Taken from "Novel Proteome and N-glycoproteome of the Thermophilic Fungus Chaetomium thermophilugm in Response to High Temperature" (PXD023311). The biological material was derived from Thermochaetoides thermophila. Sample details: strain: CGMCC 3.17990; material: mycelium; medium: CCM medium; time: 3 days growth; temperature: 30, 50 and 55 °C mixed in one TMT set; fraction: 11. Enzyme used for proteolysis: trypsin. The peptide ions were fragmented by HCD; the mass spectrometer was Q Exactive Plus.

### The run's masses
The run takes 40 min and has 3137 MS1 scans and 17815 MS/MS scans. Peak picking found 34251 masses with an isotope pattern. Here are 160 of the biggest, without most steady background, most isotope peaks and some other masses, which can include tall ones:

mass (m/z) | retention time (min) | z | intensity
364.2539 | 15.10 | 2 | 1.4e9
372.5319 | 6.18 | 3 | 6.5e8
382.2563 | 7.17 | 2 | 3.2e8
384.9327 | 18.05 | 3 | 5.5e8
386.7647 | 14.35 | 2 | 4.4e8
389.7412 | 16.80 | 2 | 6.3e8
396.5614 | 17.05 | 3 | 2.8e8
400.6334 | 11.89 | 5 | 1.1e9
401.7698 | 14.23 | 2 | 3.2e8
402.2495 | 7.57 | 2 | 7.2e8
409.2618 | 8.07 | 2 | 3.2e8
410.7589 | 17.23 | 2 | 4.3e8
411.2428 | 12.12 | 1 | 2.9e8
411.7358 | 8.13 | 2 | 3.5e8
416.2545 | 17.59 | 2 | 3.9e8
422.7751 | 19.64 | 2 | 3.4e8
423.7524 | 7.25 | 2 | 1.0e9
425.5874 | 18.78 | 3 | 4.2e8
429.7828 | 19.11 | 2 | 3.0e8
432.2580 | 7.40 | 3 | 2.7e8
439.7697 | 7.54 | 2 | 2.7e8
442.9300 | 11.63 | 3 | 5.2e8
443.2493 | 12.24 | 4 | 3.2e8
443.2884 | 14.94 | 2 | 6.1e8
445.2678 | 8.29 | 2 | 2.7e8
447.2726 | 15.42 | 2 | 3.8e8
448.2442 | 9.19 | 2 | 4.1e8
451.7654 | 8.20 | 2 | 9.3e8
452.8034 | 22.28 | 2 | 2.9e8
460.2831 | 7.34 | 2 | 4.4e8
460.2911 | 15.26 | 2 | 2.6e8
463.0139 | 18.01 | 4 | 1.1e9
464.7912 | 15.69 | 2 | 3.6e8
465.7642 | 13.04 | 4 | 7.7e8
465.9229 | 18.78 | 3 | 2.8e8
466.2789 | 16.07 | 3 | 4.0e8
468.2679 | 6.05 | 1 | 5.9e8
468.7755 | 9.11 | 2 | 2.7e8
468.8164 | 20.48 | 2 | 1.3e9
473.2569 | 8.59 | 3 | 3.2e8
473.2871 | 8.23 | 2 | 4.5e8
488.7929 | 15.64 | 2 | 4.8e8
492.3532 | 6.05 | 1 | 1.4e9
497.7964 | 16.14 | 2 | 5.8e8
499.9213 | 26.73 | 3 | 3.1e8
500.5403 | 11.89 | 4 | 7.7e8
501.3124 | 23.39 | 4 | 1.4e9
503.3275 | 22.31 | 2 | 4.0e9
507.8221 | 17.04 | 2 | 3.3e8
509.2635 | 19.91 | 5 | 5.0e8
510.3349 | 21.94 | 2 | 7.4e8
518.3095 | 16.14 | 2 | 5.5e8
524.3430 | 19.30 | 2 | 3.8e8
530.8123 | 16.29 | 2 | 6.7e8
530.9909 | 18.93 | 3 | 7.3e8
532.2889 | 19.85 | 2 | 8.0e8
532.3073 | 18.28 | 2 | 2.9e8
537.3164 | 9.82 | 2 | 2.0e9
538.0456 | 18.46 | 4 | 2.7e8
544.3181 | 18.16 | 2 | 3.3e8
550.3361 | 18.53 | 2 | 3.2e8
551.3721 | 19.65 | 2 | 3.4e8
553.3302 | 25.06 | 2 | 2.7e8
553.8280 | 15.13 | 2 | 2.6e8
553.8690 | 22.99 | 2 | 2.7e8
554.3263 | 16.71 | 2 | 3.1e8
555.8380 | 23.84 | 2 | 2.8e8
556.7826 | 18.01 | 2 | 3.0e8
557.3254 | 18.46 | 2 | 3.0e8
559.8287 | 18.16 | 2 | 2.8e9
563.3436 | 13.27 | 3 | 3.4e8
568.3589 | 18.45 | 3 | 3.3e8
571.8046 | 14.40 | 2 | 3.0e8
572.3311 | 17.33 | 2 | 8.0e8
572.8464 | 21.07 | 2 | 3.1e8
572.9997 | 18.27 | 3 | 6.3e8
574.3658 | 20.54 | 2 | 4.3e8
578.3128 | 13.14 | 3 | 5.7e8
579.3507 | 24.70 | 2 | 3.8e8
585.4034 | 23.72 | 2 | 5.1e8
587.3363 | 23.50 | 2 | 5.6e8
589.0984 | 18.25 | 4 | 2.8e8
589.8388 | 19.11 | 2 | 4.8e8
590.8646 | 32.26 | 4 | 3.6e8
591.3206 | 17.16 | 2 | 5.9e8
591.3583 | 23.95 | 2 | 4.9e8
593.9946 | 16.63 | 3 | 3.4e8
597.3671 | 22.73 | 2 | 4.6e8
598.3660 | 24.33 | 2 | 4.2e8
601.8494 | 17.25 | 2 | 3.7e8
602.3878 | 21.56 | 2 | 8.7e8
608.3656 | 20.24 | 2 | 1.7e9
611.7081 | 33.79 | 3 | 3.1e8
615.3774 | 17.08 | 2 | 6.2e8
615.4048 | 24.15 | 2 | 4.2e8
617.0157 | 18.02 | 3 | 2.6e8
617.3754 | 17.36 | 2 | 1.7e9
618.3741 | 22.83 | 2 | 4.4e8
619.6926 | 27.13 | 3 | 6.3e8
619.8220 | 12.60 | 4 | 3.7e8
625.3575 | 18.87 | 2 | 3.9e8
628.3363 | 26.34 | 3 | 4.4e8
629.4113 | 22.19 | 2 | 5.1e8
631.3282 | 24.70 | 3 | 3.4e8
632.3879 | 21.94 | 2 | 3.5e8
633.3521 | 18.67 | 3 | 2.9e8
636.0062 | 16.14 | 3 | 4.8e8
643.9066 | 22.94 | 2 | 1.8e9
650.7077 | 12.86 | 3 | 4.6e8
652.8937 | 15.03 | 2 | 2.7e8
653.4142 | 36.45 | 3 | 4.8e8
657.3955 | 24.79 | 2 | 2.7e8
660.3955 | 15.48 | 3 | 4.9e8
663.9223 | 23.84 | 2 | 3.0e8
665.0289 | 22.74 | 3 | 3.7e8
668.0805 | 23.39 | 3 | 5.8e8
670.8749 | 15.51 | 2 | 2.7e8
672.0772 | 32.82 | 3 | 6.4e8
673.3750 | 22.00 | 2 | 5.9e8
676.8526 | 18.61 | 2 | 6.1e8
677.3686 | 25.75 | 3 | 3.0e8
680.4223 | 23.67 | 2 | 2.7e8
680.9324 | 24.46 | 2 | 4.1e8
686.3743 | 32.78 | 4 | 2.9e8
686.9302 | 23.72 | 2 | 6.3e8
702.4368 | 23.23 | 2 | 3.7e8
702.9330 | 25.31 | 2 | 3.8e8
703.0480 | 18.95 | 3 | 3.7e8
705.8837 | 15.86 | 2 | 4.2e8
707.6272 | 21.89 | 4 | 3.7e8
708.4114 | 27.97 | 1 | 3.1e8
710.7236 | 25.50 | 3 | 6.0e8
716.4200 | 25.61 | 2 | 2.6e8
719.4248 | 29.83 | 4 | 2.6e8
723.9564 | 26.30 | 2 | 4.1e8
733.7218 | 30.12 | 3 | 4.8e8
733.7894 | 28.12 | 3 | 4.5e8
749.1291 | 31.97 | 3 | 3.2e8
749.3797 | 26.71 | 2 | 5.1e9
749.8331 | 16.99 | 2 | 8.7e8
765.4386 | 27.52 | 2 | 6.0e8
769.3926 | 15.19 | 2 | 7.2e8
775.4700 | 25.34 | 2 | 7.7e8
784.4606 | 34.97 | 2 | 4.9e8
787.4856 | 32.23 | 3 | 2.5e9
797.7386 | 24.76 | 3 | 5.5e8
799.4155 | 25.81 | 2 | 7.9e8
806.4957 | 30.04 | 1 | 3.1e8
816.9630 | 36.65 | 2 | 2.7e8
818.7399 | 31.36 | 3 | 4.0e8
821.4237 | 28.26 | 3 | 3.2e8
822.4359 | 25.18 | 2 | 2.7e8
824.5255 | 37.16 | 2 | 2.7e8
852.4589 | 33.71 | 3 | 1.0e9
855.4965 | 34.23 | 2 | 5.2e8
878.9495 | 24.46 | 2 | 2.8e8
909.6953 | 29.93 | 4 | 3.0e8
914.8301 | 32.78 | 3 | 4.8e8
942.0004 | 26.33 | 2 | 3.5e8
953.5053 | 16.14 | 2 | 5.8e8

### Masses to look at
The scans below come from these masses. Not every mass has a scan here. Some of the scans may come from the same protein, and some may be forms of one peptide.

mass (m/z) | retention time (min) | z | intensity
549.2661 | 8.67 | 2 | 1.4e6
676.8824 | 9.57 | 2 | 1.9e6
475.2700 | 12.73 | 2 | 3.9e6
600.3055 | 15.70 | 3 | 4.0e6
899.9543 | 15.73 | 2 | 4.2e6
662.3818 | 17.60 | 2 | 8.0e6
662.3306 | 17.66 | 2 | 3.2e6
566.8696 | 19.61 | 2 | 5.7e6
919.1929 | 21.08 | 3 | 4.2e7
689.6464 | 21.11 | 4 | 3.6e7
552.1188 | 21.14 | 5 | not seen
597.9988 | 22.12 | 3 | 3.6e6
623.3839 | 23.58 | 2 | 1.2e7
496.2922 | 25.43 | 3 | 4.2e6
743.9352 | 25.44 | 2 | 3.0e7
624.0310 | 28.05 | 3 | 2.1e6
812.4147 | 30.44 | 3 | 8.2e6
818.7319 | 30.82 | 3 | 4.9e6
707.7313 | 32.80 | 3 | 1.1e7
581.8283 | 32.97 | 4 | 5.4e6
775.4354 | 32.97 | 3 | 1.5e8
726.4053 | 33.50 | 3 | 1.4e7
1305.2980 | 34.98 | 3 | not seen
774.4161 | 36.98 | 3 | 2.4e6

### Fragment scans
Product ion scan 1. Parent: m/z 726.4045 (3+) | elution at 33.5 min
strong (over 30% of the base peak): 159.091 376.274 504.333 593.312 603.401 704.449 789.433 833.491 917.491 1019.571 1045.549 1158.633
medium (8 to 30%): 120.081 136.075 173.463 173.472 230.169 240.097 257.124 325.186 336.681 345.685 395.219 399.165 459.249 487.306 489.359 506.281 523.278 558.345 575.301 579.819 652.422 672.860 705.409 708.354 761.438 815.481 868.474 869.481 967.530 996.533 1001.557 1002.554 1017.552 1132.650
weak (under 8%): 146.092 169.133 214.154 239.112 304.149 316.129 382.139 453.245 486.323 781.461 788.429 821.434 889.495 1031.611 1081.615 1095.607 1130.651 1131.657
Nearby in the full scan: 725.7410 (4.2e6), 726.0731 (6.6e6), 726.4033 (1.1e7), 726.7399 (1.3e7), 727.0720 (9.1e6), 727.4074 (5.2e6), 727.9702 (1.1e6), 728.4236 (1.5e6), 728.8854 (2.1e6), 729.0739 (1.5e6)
Assigned peaks:
m/z 120.081: F immonium
m/z 159.091: W immonium
m/z 230.169: tag ion
m/z 257.124: int(QQ)
m/z 316.129: int(WE)
m/z 325.186: int(PVQ)
m/z 376.274: y(1)+
m/z 453.245: int(PVQQ)
m/z 486.323: y(2)-H2O+
m/z 487.306: y(2)-NH3+
m/z 504.333: y(2)+
m/z 506.281: b(2)+
m/z 575.301: b(3)-H2O+
m/z 593.312: b(3)+
m/z 603.401: y(3)+
m/z 704.449: y(4)+
m/z 761.438: a(5)+
m/z 789.433: b(5)+
m/z 815.481: y(5)-H2O+
m/z 833.491: y(5)+
m/z 889.495: a(6)+
m/z 917.491: b(6)+
m/z 1001.557: y(6)-H2O+
m/z 1002.554: y(6)-H2O+ isotope
m/z 1017.552: a(7)+
m/z 1019.571: y(6)+
m/z 1045.549: b(7)+
m/z 1132.650: y(7)+
m/z 1158.633: b(8)+
Proposed peptides:
  (tmt)-EFSPVQQIWETVQK(tmt) (99%)
Source protein: Putative VAMP-associated protein (CTHT_0063680, G0SEG6, Chaetomium thermophilum)
Probably mixed in: (tmt)-QSIFYQVLGEEYIK(tmt) (3+), giving y(2)+ 489.359, b(3)+ 558.345, y(3)+ 652.422, b(4)+ 705.409, y(4)+ 781.461, b(5)+ 868.474, y(6)+ 967.530, b(6)+ 996.533, b(7)+ 1095.607

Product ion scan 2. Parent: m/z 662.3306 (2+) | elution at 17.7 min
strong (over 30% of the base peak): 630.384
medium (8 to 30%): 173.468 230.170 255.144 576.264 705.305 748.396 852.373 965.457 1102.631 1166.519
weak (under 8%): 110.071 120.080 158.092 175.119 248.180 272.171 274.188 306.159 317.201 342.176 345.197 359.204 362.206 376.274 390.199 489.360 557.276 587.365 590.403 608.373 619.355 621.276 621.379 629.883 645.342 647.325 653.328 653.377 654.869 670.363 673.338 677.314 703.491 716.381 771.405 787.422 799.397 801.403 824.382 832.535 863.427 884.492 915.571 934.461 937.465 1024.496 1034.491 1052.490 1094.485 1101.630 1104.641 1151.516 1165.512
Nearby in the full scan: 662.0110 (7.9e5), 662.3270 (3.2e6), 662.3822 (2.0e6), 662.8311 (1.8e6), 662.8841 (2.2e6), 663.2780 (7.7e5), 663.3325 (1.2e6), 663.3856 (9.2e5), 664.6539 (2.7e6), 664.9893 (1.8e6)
Assigned peaks:
m/z 120.080: F immonium
m/z 158.092: y(1)-NH3+
m/z 175.119: y(1)+
m/z 230.170: tag ion
m/z 255.144: y(2)-NH3+
m/z 272.171: y(2)+
m/z 342.176: y(3)-NH3+
m/z 359.204: y(3)+
m/z 362.206: a(1)+
m/z 390.199: b(1)+
m/z 576.264: b(3)+
m/z 619.355: y(5)+
m/z 653.328: precursor-H2O++
m/z 677.314: a(4)+
m/z 705.305: b(4)+
m/z 748.396: y(6)+
m/z 824.382: a(5)+
m/z 852.373: b(5)+
m/z 863.427: y(7)+
m/z 934.461: y(8)+
m/z 937.465: a(6)+
m/z 965.457: b(6)+
m/z 1024.496: a(7)+
m/z 1052.490: b(7)+
Proposed peptides:
  (tmt)-C(cam)ADEFISPR (99%)
Source protein: Pyrroloquinoline quinone-dependent pyranose dehydrogenase beta-propeller domain-containing protein (CTHT_0041120, G0SA61, Chaetomium thermophilum)
Probably mixed in: (tmt)-DM(ox)EITIK(tmt) (2+), giving y(1)+ 376.274, y(2)+ 489.360, y(3)+ 590.403, b(3)+ 621.276, y(4)+ 703.491, y(5)+ 832.535

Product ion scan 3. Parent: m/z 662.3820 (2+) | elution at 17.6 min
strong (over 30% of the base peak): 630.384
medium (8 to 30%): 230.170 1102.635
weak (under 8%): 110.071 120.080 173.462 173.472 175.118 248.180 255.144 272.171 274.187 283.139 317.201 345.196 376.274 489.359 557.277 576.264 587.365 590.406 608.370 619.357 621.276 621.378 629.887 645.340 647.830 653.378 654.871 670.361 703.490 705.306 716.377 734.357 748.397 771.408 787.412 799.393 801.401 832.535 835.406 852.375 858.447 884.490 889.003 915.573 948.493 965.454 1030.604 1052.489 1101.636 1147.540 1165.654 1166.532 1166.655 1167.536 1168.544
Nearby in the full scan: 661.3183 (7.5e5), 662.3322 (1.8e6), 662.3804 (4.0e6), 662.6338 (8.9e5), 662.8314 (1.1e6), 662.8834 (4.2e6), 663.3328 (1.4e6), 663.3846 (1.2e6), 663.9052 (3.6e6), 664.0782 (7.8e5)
Assigned peaks:
m/z 230.170: tag ion
m/z 317.201: a(1)+
m/z 345.196: b(1)+
m/z 376.274: y(1)+
m/z 489.359: y(2)+
m/z 557.277: b(3)-CH4SO+
m/z 590.406: y(3)+
m/z 621.276: b(3)+
m/z 630.384: precursor-CH4SO++
m/z 653.378: precursor-H2O++
m/z 670.361: b(4)-CH4SO+
m/z 703.490: y(4)+
m/z 734.357: b(4)+
m/z 771.408: b(5)-CH4SO+
m/z 832.535: y(5)+
m/z 835.406: b(5)+
m/z 884.490: b(6)-CH4SO+
m/z 915.573: y(6)-CH4SO+
m/z 948.493: b(6)+
Proposed peptides:
  (tmt)-DM(ox)EITIK(tmt) (90%)
Source protein: Uncharacterized protein (CTHT_0045800, G0S9G5, Chaetomium thermophilum)
Probably mixed in: (tmt)-C(cam)ADEFISPR (2+), giving y(1)+ 175.118, y(2)+ 272.171, b(3)+ 576.264, y(5)+ 619.357, b(4)+ 705.306, y(6)+ 748.397, b(5)+ 852.375, b(6)+ 965.454, b(7)+ 1052.489

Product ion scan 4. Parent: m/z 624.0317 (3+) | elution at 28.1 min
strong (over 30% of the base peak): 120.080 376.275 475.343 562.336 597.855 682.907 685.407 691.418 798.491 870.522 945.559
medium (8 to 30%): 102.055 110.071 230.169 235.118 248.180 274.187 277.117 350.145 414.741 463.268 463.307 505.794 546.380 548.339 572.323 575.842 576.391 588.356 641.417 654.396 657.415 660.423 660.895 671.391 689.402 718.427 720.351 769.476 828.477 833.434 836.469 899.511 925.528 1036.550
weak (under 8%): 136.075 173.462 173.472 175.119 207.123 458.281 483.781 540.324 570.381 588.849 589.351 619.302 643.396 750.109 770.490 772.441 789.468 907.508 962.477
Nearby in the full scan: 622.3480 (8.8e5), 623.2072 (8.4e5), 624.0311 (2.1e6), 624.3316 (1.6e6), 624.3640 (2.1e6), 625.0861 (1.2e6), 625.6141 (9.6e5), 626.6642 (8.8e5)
Assigned peaks:
m/z 110.071: H immonium
m/z 120.080: F immonium
m/z 207.123: int(PH-CO)
m/z 230.169: tag ion
m/z 235.118: int(PH)
m/z 350.145: int(PHD)
m/z 376.275: y(1)+
m/z 414.741: y(5)++
m/z 458.281: b(2)+
m/z 463.268: y(6)++
m/z 463.307: y(2)+
m/z 572.323: b(3)+
m/z 576.391: y(3)+
m/z 657.415: a(4)+
m/z 685.407: b(4)+
m/z 691.418: y(4)+
m/z 798.491: b(5)+
m/z 828.477: y(5)+
m/z 925.528: y(6)+
m/z 945.559: b(6)+
Proposed peptides:
  (tmt)-IDNIIFPHDLSK(tmt) (99%)
Source protein: Uncharacterized protein (CTHT_0053710, G0SBI6, Chaetomium thermophilum)
Probably mixed in: (tmt)-SASLTFAEITETDVR (3+), giving y(1)+ 175.119, y(2)+ 274.187, b(4)+ 588.356, y(5)+ 619.302, b(5)+ 689.402, y(6)+ 720.351, y(7)+ 833.434, b(6)+ 836.469, b(7)+ 907.508, y(8)+ 962.477, b(8)+ 1036.550

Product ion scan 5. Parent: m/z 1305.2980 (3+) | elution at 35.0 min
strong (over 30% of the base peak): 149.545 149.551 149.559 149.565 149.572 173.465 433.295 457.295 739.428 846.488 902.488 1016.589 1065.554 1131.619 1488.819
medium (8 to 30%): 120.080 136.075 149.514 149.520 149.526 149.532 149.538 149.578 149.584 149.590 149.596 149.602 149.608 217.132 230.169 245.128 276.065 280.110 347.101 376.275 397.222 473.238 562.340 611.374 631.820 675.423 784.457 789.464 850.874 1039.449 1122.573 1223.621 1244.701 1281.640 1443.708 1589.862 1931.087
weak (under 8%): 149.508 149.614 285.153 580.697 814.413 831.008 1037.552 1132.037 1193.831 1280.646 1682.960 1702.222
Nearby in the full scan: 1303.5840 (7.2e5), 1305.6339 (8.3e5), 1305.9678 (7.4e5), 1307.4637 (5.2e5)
Assigned peaks: nothing assigned
Proposed peptides: unknown

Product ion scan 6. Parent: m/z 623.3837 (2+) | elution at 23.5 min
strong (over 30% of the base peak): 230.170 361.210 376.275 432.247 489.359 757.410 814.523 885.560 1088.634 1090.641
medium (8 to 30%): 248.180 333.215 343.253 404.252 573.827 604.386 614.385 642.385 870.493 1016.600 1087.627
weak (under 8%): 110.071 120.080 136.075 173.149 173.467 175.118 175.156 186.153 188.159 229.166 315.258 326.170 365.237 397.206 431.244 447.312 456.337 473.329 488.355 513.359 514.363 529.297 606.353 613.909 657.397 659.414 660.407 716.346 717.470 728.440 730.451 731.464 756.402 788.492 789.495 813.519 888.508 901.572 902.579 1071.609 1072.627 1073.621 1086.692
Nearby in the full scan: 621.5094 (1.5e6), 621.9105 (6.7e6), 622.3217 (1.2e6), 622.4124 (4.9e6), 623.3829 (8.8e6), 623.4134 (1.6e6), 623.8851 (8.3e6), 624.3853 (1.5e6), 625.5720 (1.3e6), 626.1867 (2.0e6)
Assigned peaks:
m/z 230.170: tag ion
m/z 326.170: int(PLD)
m/z 333.215: a(1)+
m/z 361.210: b(1)+
m/z 376.275: y(1)+
m/z 397.206: int(APLD)
m/z 404.252: a(2)+
m/z 432.247: b(2)+
m/z 489.359: y(2)+
m/z 529.297: b(3)+
m/z 604.386: y(3)+
m/z 614.385: precursor-H2O++
m/z 642.385: b(4)+
m/z 717.470: y(4)+
m/z 757.410: b(5)+
m/z 814.523: y(5)+
m/z 870.493: b(6)+
m/z 885.560: y(6)+
Proposed peptides:
  (tmt)-MAPLDIK(tmt) (99%)
Source protein: Pyrroloquinoline quinone-dependent pyranose dehydrogenase beta-propeller domain-containing protein (CTHT_0041120, G0SA61, Chaetomium thermophilum)

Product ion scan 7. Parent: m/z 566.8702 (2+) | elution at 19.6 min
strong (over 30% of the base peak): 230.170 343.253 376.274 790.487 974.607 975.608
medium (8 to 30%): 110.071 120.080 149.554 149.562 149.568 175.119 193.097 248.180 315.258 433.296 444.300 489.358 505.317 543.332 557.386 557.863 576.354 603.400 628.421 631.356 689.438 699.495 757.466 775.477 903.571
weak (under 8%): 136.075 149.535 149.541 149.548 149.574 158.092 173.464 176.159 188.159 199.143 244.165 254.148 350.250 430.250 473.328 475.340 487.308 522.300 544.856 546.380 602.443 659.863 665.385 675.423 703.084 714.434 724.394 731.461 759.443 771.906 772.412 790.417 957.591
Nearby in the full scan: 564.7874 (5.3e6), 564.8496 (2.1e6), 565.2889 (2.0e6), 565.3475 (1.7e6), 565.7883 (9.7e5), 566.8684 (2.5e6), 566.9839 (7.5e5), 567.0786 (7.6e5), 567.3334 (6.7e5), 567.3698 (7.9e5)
Assigned peaks: nothing assigned
Proposed peptides: none found

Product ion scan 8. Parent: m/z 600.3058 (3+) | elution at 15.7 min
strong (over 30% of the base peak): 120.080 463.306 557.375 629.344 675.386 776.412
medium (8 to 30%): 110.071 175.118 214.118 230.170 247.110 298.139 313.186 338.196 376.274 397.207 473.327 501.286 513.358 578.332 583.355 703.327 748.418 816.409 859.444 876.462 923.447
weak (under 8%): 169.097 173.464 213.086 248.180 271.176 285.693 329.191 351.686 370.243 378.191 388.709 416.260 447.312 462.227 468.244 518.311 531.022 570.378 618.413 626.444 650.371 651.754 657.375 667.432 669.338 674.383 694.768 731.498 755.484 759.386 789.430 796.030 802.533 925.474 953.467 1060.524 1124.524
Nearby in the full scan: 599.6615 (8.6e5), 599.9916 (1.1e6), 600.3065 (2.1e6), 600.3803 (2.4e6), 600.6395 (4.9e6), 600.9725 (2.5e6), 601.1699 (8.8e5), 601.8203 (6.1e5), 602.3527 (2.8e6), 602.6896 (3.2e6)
Assigned peaks:
m/z 120.080: F immonium
m/z 213.086: int(PD)
m/z 230.170: tag ion
m/z 329.191: y(4)-H2O++
m/z 338.196: y(4)++
m/z 376.274: y(1)+
m/z 463.306: y(2)+
m/z 501.286: b(3)+
m/z 578.332: y(3)+
m/z 629.344: b(4)+
m/z 657.375: y(4)-H2O+
m/z 675.386: y(4)+
m/z 748.418: a(5)+
m/z 759.386: b(5)-NH3+
m/z 776.412: b(5)+
m/z 789.430: y(5)+
m/z 859.444: b(6)-CH4SO+
m/z 876.462: y(6)+
m/z 923.447: b(6)+
m/z 1060.524: b(8)-CH4SO+
m/z 1124.524: b(8)+
Proposed peptides:
  (tmt)-VGDQFM(ox)SNPDSK(tmt) (99%)
Source protein: Pyrroloquinoline quinone-dependent pyranose dehydrogenase beta-propeller domain-containing protein (CTHT_0041120, G0SA61, Chaetomium thermophilum)

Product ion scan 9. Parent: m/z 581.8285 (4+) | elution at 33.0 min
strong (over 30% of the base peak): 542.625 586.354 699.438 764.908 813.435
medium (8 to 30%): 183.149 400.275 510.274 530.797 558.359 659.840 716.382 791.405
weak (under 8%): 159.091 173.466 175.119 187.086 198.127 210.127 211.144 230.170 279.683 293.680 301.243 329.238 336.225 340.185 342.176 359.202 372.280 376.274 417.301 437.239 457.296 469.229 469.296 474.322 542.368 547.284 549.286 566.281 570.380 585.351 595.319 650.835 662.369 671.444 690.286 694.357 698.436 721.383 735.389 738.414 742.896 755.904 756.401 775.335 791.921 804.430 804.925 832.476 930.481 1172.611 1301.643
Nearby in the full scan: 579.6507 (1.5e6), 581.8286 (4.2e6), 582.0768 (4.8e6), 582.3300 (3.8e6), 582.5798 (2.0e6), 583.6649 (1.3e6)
Assigned peaks:
m/z 159.091: W immonium
m/z 175.119: y(1)+
m/z 183.149: int(LP-CO)
m/z 211.144: int(LP)
m/z 230.170: tag ion
m/z 301.243: a(1)+
m/z 329.238: b(1)+
m/z 340.185: int(PIE)
m/z 342.176: y(3)-NH3+
m/z 359.202: y(3)+
m/z 372.280: a(2)+
m/z 400.275: b(2)+
m/z 437.239: int(PPIE)
m/z 469.229: int(PIEE)
m/z 510.274: y(13)+++
m/z 530.797: y(9)++
m/z 542.625: y(14)+++
m/z 547.284: y(5)+
m/z 558.359: a(3)+
m/z 566.281: int(PPIEE)
m/z 586.354: b(3)+
m/z 595.319: y(10)++
m/z 650.835: y(11)-H2O++
m/z 659.840: y(11)++
m/z 671.444: a(4)+
m/z 694.357: y(6)+
m/z 699.438: b(4)+
m/z 716.382: y(12)++
m/z 738.414: int(PIEELR)
m/z 755.904: y(13)-H2O++
m/z 756.401: y(13)-NH3++
m/z 764.908: y(13)++
m/z 791.405: y(7)+
m/z 804.430: y(14)-H2O++
m/z 804.925: y(14)-NH3++
m/z 813.435: y(14)++
m/z 930.481: y(8)-NH3+
m/z 1172.611: y(10)-NH3+
m/z 1301.643: y(11)-NH3+
Proposed peptides:
  (tmt)-VAWLPPIEELRPFSTPSR (99%)
Source protein: Putative VAMP-associated protein (CTHT_0063680, G0SEG6, Chaetomium thermophilum)

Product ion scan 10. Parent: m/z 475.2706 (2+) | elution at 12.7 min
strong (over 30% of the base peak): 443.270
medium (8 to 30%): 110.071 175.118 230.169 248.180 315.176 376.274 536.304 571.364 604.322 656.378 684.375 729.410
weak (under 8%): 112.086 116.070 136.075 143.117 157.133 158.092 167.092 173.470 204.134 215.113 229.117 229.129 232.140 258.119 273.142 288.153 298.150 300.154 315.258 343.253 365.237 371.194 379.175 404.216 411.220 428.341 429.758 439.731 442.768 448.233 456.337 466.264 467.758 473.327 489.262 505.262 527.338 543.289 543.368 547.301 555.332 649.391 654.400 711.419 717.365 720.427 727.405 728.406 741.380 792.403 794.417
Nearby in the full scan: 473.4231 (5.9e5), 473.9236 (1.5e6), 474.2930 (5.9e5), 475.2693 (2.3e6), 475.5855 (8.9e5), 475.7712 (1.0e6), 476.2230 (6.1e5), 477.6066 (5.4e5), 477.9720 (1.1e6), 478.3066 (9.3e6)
Assigned peaks: nothing assigned
Proposed peptides: unknown

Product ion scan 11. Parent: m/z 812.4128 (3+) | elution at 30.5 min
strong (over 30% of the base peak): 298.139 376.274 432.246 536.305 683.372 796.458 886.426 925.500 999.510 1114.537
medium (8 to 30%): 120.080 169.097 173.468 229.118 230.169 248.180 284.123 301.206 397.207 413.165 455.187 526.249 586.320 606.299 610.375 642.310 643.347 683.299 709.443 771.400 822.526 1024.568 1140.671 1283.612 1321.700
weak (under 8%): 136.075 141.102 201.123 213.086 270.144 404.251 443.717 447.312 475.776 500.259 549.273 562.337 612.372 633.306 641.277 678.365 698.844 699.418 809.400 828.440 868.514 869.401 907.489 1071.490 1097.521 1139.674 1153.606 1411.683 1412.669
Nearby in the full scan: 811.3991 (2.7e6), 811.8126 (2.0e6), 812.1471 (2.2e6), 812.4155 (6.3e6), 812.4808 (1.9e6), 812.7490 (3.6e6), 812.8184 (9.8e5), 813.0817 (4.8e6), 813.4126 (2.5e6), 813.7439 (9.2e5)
Assigned peaks:
m/z 120.080: F immonium
m/z 141.102: int(PA-CO)
m/z 169.097: int(PA)
m/z 201.123: int(DI-CO)
m/z 213.086: int(DP)
m/z 229.118: int(DI)
m/z 230.169: tag ion
m/z 284.123: int(DPA)
m/z 298.139: int(PAE)
m/z 301.206: b(1)+
m/z 376.274: y(1)+
m/z 397.207: int(IDPA)
m/z 404.251: a(2)+
m/z 413.165: int(DPAE)
m/z 432.246: b(2)+
m/z 455.187: int(PGGQD)
m/z 526.249: int(PAEVE)
m/z 536.305: y(2)+
m/z 586.320: b(4)+
m/z 643.347: b(5)+
m/z 683.372: y(3)+
m/z 771.400: b(6)+
m/z 796.458: y(4)+
m/z 869.401: b(7)-NH3+
m/z 886.426: b(7)+
m/z 907.489: y(5)-H2O+
m/z 925.500: y(5)+
m/z 999.510: b(8)+
m/z 1024.568: y(6)+
m/z 1114.537: b(9)+
m/z 1153.606: y(7)+
m/z 1321.700: y(9)+
Proposed peptides:
  (tmt)-AMPGGQDIDPAEVELFC(cam)K(tmt) (99%)
Source protein: NEDD8-activating enzyme E1 regulatory subunit (CTHT_0033830, G0S5W2, Chaetomium thermophilum)

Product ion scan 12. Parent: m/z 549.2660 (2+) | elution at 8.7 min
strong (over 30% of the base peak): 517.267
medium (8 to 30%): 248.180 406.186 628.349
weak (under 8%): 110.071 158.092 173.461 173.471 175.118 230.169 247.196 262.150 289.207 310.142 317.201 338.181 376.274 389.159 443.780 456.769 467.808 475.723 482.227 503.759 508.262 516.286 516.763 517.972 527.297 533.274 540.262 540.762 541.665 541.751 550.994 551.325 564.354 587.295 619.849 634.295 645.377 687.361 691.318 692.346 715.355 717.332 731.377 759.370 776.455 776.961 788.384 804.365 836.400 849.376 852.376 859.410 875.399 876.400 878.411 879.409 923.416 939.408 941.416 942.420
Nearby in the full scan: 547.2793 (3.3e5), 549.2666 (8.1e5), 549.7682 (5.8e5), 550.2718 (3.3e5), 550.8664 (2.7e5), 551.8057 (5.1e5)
Assigned peaks:
m/z 158.092: y(1)-NH3+
m/z 175.118: y(1)+
m/z 230.169: tag ion
m/z 289.207: a(1)+
m/z 317.201: b(1)+
m/z 389.159: y(3)-NH3+
m/z 406.186: y(3)+
m/z 517.267: precursor-CH4SO++
m/z 540.262: precursor-H2O++
m/z 540.762: precursor-H2O++ isotope
m/z 628.349: b(4)-CH4SO+
m/z 634.295: y(5)+
m/z 692.346: b(4)+
m/z 717.332: y(6)-CH4SO+
m/z 788.384: b(5)-CH4SO+
m/z 852.376: b(5)+
m/z 859.410: b(6)-CH4SO+
m/z 923.416: b(6)+
Proposed peptides:
  (tmt)-SM(ox)LDC(cam)AR (90%)
Source protein: Autophagy-related protein 9 (CTHT_0048320, G0SAZ3, Chaetomium thermophilum)

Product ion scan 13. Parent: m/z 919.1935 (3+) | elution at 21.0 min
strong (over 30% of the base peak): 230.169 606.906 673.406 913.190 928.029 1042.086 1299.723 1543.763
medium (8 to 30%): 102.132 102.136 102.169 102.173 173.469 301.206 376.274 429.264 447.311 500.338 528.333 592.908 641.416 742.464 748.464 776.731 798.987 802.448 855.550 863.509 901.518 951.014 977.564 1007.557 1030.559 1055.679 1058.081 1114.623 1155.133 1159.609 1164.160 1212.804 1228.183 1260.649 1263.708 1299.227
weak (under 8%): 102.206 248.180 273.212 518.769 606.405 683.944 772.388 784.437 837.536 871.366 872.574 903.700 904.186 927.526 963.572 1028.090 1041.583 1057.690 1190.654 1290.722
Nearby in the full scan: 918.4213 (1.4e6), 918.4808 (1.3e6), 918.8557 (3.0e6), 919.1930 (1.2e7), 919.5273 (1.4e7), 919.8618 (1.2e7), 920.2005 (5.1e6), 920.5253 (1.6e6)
Assigned peaks:
m/z 230.169: tag ion
m/z 273.212: a(1)+
m/z 301.206: b(1)+
m/z 376.274: y(1)+
m/z 429.264: b(2)+
m/z 447.311: y(2)+
m/z 500.338: a(3)+
m/z 528.333: b(3)+
m/z 606.906: b(7)++
m/z 641.416: b(4)+
m/z 673.406: y(4)+
m/z 683.944: b(9)++
m/z 742.464: b(5)+
m/z 748.464: b(10)++
m/z 772.388: y(12)++
m/z 784.437: y(5)-H2O+
m/z 798.987: b(11)++
m/z 802.448: y(5)+
m/z 837.536: b(6)-H2O+
m/z 855.550: b(6)+
m/z 863.509: b(12)++
m/z 901.518: y(6)+
m/z 913.190: precursor-H2O+++
m/z 928.029: b(13)++
m/z 951.014: y(13)++
m/z 977.564: b(14)++
m/z 1007.557: y(14)++
m/z 1030.559: y(7)+
m/z 1042.086: b(15)++
m/z 1058.081: y(15)++
m/z 1114.623: y(16)++
m/z 1155.133: b(17)++
m/z 1159.609: y(8)+
m/z 1164.160: y(17)++
m/z 1190.654: b(18)++
m/z 1212.804: b(7)+
m/z 1228.183: y(18)++
m/z 1260.649: y(9)+
m/z 1543.763: y(12)+
Proposed peptides:
  (tmt)-AQVLTLK(tmt)PGETEEVEPEAK(tmt) (99%)
Source protein: Uncharacterized protein (CTHT_0045800, G0S9G5, Chaetomium thermophilum)

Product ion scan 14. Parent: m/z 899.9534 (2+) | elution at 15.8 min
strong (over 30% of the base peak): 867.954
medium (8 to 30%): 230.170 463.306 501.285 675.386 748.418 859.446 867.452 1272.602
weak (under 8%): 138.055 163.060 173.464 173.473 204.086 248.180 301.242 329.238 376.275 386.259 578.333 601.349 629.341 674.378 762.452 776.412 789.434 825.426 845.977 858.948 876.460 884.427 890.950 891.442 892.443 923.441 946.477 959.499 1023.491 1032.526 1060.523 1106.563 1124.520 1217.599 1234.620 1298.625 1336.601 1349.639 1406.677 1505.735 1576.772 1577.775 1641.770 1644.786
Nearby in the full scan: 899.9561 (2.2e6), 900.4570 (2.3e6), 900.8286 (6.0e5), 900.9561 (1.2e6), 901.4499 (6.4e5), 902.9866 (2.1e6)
Same neutral mass as scan 8, at another charge and at about the same time. The peaks in common include scan 8's b(6)+, b(8)+, y(1)+, y(2)+, y(3)+, y(4)+, y(5)+ and y(6)+.
Assigned peaks:
m/z 230.170: tag ion
m/z 301.242: a(1)+
m/z 329.238: b(1)+
m/z 376.275: y(1)+
m/z 386.259: b(2)+
m/z 463.306: y(2)+
m/z 501.285: b(3)+
m/z 578.333: y(3)+
m/z 601.349: a(4)+
m/z 629.341: b(4)+
m/z 675.386: y(4)+
m/z 748.418: a(5)+
m/z 776.412: b(5)+
m/z 789.434: y(5)+
m/z 859.446: b(6)-CH4SO+
m/z 867.954: precursor-CH4SO++
m/z 876.460: y(6)+
m/z 890.950: precursor-H2O++
m/z 891.442: precursor-NH3++
m/z 923.441: b(6)+
m/z 946.477: b(7)-CH4SO+
m/z 959.499: y(7)-CH4SO+
m/z 1023.491: y(7)+
m/z 1060.523: b(8)-CH4SO+
m/z 1106.563: y(8)-CH4SO+
m/z 1124.520: b(8)+
m/z 1234.620: y(9)-CH4SO+
m/z 1272.602: b(10)-CH4SO+
m/z 1298.625: y(9)+
m/z 1336.601: b(10)+
m/z 1406.677: y(11)-CH4SO+
Proposed peptides:
  (tmt)-VGDQFM(ox)SNPDSK(tmt) (99%)
Source protein: Pyrroloquinoline quinone-dependent pyranose dehydrogenase beta-propeller domain-containing protein (CTHT_0041120, G0SA61, Chaetomium thermophilum)

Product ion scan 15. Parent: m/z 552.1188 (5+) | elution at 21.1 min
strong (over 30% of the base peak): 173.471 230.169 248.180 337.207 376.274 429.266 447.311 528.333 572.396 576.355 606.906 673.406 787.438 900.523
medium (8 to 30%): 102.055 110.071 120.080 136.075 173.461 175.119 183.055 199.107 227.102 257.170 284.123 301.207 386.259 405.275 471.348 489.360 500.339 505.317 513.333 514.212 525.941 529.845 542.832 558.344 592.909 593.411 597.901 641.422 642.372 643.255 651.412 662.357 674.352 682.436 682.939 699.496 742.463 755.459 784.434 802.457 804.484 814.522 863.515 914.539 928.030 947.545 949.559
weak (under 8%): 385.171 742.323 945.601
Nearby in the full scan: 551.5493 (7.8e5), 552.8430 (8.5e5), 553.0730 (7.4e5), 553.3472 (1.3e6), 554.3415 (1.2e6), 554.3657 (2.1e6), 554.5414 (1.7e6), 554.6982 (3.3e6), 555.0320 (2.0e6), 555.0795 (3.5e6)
Assigned peaks:
m/z 102.055: E immonium
m/z 199.107: int(EP-CO)
m/z 227.102: int(EP)
m/z 230.169: tag ion
m/z 284.123: int(PGE)
m/z 301.207: b(1)+
m/z 337.207: y(4)++
m/z 376.274: y(1)+
m/z 385.171: int(PGET)
m/z 429.266: b(2)+
m/z 447.311: y(2)+
m/z 471.348: int(LK(tmt))
m/z 500.339: a(3)+
m/z 514.212: int(PGETE)
m/z 528.333: b(3)+
m/z 558.344: y(3)-H2O+
m/z 572.396: int(TLK(tmt))
m/z 576.355: y(3)+
m/z 597.901: b(7)-H2O++
m/z 606.906: b(7)++
m/z 641.422: b(4)+
m/z 643.255: int(PGETEE)
m/z 673.406: y(4)+
m/z 742.463: b(5)+
m/z 784.434: y(5)-H2O+
m/z 863.515: b(12)++
m/z 928.030: b(13)++
Proposed peptides:
  (tmt)-AQVLTLK(tmt)PGETEEVEPEAK(tmt) picked at isotope +1 (99%)
Source protein: Uncharacterized protein (CTHT_0045800, G0S9G5, Chaetomium thermophilum)

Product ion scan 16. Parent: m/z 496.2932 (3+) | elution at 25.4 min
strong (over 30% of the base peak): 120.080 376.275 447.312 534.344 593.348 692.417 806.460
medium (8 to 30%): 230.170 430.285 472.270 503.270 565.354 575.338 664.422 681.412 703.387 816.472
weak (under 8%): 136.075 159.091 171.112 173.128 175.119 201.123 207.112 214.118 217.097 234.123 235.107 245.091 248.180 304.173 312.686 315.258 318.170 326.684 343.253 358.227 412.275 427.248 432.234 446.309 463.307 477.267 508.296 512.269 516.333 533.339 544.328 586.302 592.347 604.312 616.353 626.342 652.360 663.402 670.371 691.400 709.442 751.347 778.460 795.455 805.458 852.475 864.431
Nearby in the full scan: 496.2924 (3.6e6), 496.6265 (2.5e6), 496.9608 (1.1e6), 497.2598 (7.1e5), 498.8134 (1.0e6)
Assigned peaks:
m/z 120.080: F immonium
m/z 136.075: Y immonium
m/z 207.112: int(FS-CO)
m/z 214.118: int(VN)
m/z 217.097: int(FS-H2O)
m/z 230.170: tag ion
m/z 235.107: int(FS)
m/z 315.258: a(1)+
m/z 343.253: b(1)+
m/z 376.275: y(1)+
m/z 412.275: b(2)-H2O+
m/z 430.285: b(2)+
m/z 447.312: y(2)+
m/z 516.333: y(3)-H2O+
m/z 534.344: y(3)+
m/z 565.354: a(3)+
m/z 575.338: b(3)-H2O+
m/z 593.348: b(3)+
m/z 663.402: y(4)-H2O+
m/z 664.422: a(4)+
m/z 681.412: y(4)+
m/z 692.417: b(4)+
m/z 778.460: a(5)+
m/z 795.455: y(5)+
m/z 806.460: b(5)+
Proposed peptides:
  (tmt)-LSYVNFSAK(tmt) (99%)
Source protein: Pyrroloquinoline quinone-dependent pyranose dehydrogenase beta-propeller domain-containing protein (CTHT_0041120, G0SA61, Chaetomium thermophilum)
Probably mixed in: (tmt)-QNPTLSLAWAR (3+), giving y(1)+ 175.119, y(3)+ 432.234, b(2)+ 472.270, y(4)+ 503.270, y(5)+ 616.353, b(4)+ 670.371, y(6)+ 703.387, y(7)+ 816.472

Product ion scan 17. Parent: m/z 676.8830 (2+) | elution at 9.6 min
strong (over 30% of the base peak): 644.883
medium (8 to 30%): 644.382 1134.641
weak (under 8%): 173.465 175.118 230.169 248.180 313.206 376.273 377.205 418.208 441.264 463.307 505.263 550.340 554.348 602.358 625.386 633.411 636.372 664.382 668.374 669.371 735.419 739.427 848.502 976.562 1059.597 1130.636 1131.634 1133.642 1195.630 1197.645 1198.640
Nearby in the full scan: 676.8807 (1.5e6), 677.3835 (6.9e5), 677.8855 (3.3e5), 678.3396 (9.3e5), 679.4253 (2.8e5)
Assigned peaks:
m/z 230.169: tag ion
m/z 376.273: y(1)+
m/z 377.205: b(1)+
m/z 441.264: b(2)-CH4SO+
m/z 463.307: y(2)+
m/z 505.263: b(2)+
m/z 550.340: y(3)+
m/z 554.348: b(3)-CH4SO+
m/z 625.386: b(4)-CH4SO+
m/z 644.883: precursor-CH4SO++
m/z 664.382: y(4)+
m/z 668.374: precursor-NH3++
m/z 735.419: y(5)+
m/z 739.427: b(5)-CH4SO+
m/z 848.502: y(6)+
m/z 976.562: y(7)+
Proposed peptides:
  (tmt)-M(ox)QIANSSK(tmt) (90%)
Source protein: Autophagy-related protein 9 (CTHT_0048320, G0SAZ3, Chaetomium thermophilum)

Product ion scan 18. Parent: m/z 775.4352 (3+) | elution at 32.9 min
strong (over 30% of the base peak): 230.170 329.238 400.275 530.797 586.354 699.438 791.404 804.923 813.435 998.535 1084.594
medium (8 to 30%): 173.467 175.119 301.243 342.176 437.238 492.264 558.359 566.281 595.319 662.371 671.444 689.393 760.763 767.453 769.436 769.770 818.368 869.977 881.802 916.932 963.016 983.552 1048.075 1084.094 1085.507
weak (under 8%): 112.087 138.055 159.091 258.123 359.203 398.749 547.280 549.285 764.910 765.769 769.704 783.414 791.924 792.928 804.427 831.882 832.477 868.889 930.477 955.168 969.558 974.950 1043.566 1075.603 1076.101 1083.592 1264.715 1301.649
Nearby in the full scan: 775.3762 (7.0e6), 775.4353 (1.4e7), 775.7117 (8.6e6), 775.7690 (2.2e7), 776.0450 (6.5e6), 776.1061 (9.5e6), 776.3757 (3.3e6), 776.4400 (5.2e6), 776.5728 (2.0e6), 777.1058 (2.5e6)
Same neutral mass as scan 9, at another charge and at about the same time. Recurring here: that scan's y(1)+, y(3)+, y(5)+, y(7)+, y(9)++, y(10)++, y(13)++ and y(14)++.
Assigned peaks:
m/z 112.087: R-NH3 immonium
m/z 159.091: W immonium
m/z 175.119: y(1)+
m/z 230.170: tag ion
m/z 258.123: int(AW)
m/z 301.243: a(1)+
m/z 329.238: b(1)+
m/z 342.176: y(3)-NH3+
m/z 359.203: y(3)+
m/z 400.275: b(2)+
m/z 437.238: int(PPIE)
m/z 530.797: y(9)++
m/z 547.280: y(5)+
m/z 558.359: a(3)+
m/z 566.281: int(PPIEE)
m/z 586.354: b(3)+
m/z 595.319: y(10)++
m/z 671.444: a(4)+
m/z 699.438: b(4)+
m/z 764.910: y(13)++
m/z 767.453: b(11)++
m/z 769.436: precursor-H2O+++
m/z 769.770: precursor-H2O+++ isotope
m/z 791.404: y(7)+
m/z 804.427: y(14)-H2O++
m/z 804.923: y(14)-NH3++
m/z 813.435: y(14)++
m/z 869.977: y(15)++
m/z 930.477: y(8)-NH3+
m/z 963.016: y(16)++
m/z 983.552: b(15)++
m/z 998.535: y(17)++
m/z 1043.566: y(9)-NH3+
m/z 1075.603: b(17)++
m/z 1076.101: b(17)++ isotope
m/z 1264.715: b(9)+
m/z 1301.649: y(11)-NH3+
Proposed peptides:
  (tmt)-VAWLPPIEELRPFSTPSR (99%)
Source protein: Putative VAMP-associated protein (CTHT_0063680, G0SEG6, Chaetomium thermophilum)

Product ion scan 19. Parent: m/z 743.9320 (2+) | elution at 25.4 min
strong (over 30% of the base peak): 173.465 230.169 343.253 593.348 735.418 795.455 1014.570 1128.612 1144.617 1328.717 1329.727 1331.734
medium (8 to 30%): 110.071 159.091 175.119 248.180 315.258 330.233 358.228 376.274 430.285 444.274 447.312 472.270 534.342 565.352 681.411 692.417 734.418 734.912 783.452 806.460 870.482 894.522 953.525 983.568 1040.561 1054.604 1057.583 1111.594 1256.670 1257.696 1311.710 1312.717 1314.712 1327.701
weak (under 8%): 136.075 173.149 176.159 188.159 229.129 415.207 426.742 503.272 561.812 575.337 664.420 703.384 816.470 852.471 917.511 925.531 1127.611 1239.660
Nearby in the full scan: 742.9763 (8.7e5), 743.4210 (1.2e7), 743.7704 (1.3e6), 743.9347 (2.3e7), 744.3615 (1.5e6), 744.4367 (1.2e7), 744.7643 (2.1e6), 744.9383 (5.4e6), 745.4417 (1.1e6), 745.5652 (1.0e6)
The same neutral mass as scan 16, in a different charge state and at about the same time. Shared peaks include that scan's b(3)+, b(4)+, b(5)+, y(1)+, y(2)+, y(3)+, y(4)+ and y(5)+.
Assigned peaks:
m/z 136.075: Y immonium
m/z 230.169: tag ion
m/z 315.258: a(1)+
m/z 343.253: b(1)+
m/z 376.274: y(1)+
m/z 430.285: b(2)+
m/z 447.312: y(2)+
m/z 534.342: y(3)+
m/z 565.352: a(3)+
m/z 575.337: b(3)-H2O+
m/z 593.348: b(3)+
m/z 664.420: a(4)+
m/z 681.411: y(4)+
m/z 692.417: b(4)+
m/z 735.418: precursor-NH3++
m/z 795.455: y(5)+
m/z 806.460: b(5)+
m/z 894.522: y(6)+
m/z 925.531: a(6)+
m/z 953.525: b(6)+
m/z 1040.561: b(7)+
m/z 1057.583: y(7)+
m/z 1111.594: b(8)+
m/z 1144.617: y(8)+
Proposed peptides:
  (tmt)-LSYVNFSAK(tmt) (99%)
Source protein: Pyrroloquinoline quinone-dependent pyranose dehydrogenase beta-propeller domain-containing protein (CTHT_0041120, G0SA61, Chaetomium thermophilum)
Probably mixed in: (tmt)-QNPTLSLAWAR (2+), giving y(1)+ 175.119, b(2)+ 472.270, y(4)+ 503.272, y(6)+ 703.384, b(5)+ 783.452, y(7)+ 816.470, b(6)+ 870.482, b(7)+ 983.568, y(9)+ 1014.570, b(8)+ 1054.604, y(10)+ 1128.612

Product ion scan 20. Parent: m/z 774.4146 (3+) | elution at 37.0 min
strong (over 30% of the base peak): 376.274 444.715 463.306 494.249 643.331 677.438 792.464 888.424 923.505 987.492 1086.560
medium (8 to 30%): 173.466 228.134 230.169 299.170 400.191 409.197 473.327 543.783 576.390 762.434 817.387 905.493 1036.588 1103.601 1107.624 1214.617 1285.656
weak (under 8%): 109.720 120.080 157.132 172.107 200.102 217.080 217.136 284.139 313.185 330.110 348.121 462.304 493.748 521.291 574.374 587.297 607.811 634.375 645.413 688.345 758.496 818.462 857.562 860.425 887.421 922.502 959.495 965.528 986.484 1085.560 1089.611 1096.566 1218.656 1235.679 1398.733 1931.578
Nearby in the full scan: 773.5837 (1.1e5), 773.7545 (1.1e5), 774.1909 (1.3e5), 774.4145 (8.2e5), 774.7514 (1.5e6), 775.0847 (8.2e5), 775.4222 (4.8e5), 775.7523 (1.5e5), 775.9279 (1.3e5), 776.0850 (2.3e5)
Assigned peaks:
m/z 172.107: int(QA-CO)
m/z 200.102: int(QA)
m/z 217.080: int(DT)
m/z 228.134: int(VQ)
m/z 230.169: tag ion
m/z 299.170: int(VQA)
m/z 313.185: int(QAI)
m/z 330.110: int(MDT-H2O)
m/z 348.121: int(MDT)
m/z 376.274: y(1)+
m/z 463.306: y(2)+
m/z 576.390: y(3)+
m/z 587.297: b(3)+
m/z 677.438: y(4)+
m/z 688.345: b(4)+
m/z 792.464: y(5)+
m/z 817.387: b(5)+
m/z 860.425: a(6)+
m/z 888.424: b(6)+
m/z 905.493: y(6)-H2O+
m/z 923.505: y(6)+
m/z 959.495: a(7)+
m/z 987.492: b(7)+
m/z 1036.588: y(7)+
m/z 1086.560: b(8)+
m/z 1089.611: y(8)-H2O+
m/z 1107.624: y(8)+
m/z 1214.617: b(9)+
m/z 1218.656: y(9)-NH3+
m/z 1235.679: y(9)+
m/z 1285.656: b(10)+
m/z 1398.733: b(11)+
Proposed peptides:
  (tmt)-NQDTEAVVQAIMDTLSK(tmt) (99%)
Source protein: Uncharacterized protein (CTHT_0053710, G0SBI6, Chaetomium thermophilum)

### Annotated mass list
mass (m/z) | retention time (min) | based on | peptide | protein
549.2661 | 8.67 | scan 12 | (tmt)-SM(ox)LDC(cam)AR | Autophagy-related protein 9 (G0SAZ3)
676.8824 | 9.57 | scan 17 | (tmt)-M(ox)QIANSSK(tmt) | Autophagy-related protein 9 (G0SAZ3)
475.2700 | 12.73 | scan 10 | unassigned | -
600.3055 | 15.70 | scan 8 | (tmt)-VGDQFM(ox)SNPDSK(tmt) | Pyrroloquinoline quinone-dependent pyranose dehydrogenase beta-propeller domain-containing protein (G0SA61)
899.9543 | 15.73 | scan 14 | (tmt)-VGDQFM(ox)SNPDSK(tmt) | Pyrroloquinoline quinone-dependent pyranose dehydrogenase beta-propeller domain-containing protein (G0SA61)
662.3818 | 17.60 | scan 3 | (tmt)-DM(ox)EITIK(tmt) | Uncharacterized protein (G0S9G5)
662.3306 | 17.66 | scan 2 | (tmt)-C(cam)ADEFISPR | Pyrroloquinoline quinone-dependent pyranose dehydrogenase beta-propeller domain-containing protein (G0SA61)
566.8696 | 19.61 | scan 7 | unassigned | -
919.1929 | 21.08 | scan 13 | (tmt)-AQVLTLK(tmt)PGETEEVEPEAK(tmt) | Uncharacterized protein (G0S9G5)
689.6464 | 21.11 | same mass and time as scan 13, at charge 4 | (tmt)-AQVLTLK(tmt)PGETEEVEPEAK(tmt) | Uncharacterized protein (G0S9G5)
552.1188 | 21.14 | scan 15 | (tmt)-AQVLTLK(tmt)PGETEEVEPEAK(tmt) picked at isotope +1 | Uncharacterized protein (G0S9G5)
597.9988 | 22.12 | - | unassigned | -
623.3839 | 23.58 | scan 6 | (tmt)-MAPLDIK(tmt) | Pyrroloquinoline quinone-dependent pyranose dehydrogenase beta-propeller domain-containing protein (G0SA61)
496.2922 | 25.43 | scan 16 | (tmt)-LSYVNFSAK(tmt) | Pyrroloquinoline quinone-dependent pyranose dehydrogenase beta-propeller domain-containing protein (G0SA61)
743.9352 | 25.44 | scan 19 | (tmt)-LSYVNFSAK(tmt) | Pyrroloquinoline quinone-dependent pyranose dehydrogenase beta-propeller domain-containing protein (G0SA61)
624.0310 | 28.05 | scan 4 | (tmt)-IDNIIFPHDLSK(tmt) | Uncharacterized protein (G0SBI6)
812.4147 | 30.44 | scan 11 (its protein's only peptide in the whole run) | (tmt)-AMPGGQDIDPAEVELFC(cam)K(tmt) | NEDD8-activating enzyme E1 regulatory subunit (G0S5W2) (rests on one peptide)
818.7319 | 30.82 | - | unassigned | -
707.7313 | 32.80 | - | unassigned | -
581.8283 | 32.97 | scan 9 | (tmt)-VAWLPPIEELRPFSTPSR | Putative VAMP-associated protein (G0SEG6)
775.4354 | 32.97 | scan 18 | (tmt)-VAWLPPIEELRPFSTPSR | Putative VAMP-associated protein (G0SEG6)
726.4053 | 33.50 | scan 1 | (tmt)-EFSPVQQIWETVQK(tmt) | Putative VAMP-associated protein (G0SEG6)
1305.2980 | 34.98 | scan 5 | unassigned | -
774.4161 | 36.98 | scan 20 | (tmt)-NQDTEAVVQAIMDTLSK(tmt) | Uncharacterized protein (G0SBI6)

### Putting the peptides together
- Scans 1, 9 and 18: 2 peptides of Putative VAMP-associated protein (CTHT_0063680, G0SEG6, Chaetomium thermophilum). These scans cover residues 96-109 and 119-136 of its 285 residues.
- Scans 2, 6, 8, 14, 16 and 19: 4 peptides of Pyrroloquinoline quinone-dependent pyranose dehydrogenase beta-propeller domain-containing protein (CTHT_0041120, G0SA61, Chaetomium thermophilum). These scans cover residues 339-350, 356-364, 371-377 and 405-413 of its 507 residues.
- Scans 3, 13 and 15: 2 peptides of Uncharacterized protein (CTHT_0045800, G0S9G5, Chaetomium thermophilum). These scans cover residues 240-265 of its 321 residues.
- Scans 4 and 20: 2 peptides of Uncharacterized protein (CTHT_0053710, G0SBI6, Chaetomium thermophilum). These scans cover residues 1362-1373 and 7880-7896 of its 8081 residues.
- Scans 12 and 17: 2 peptides of Autophagy-related protein 9 (CTHT_0048320, G0SAZ3, Chaetomium thermophilum). These scans cover residues 1150-1157 and 1161-1167 of its 1311 residues.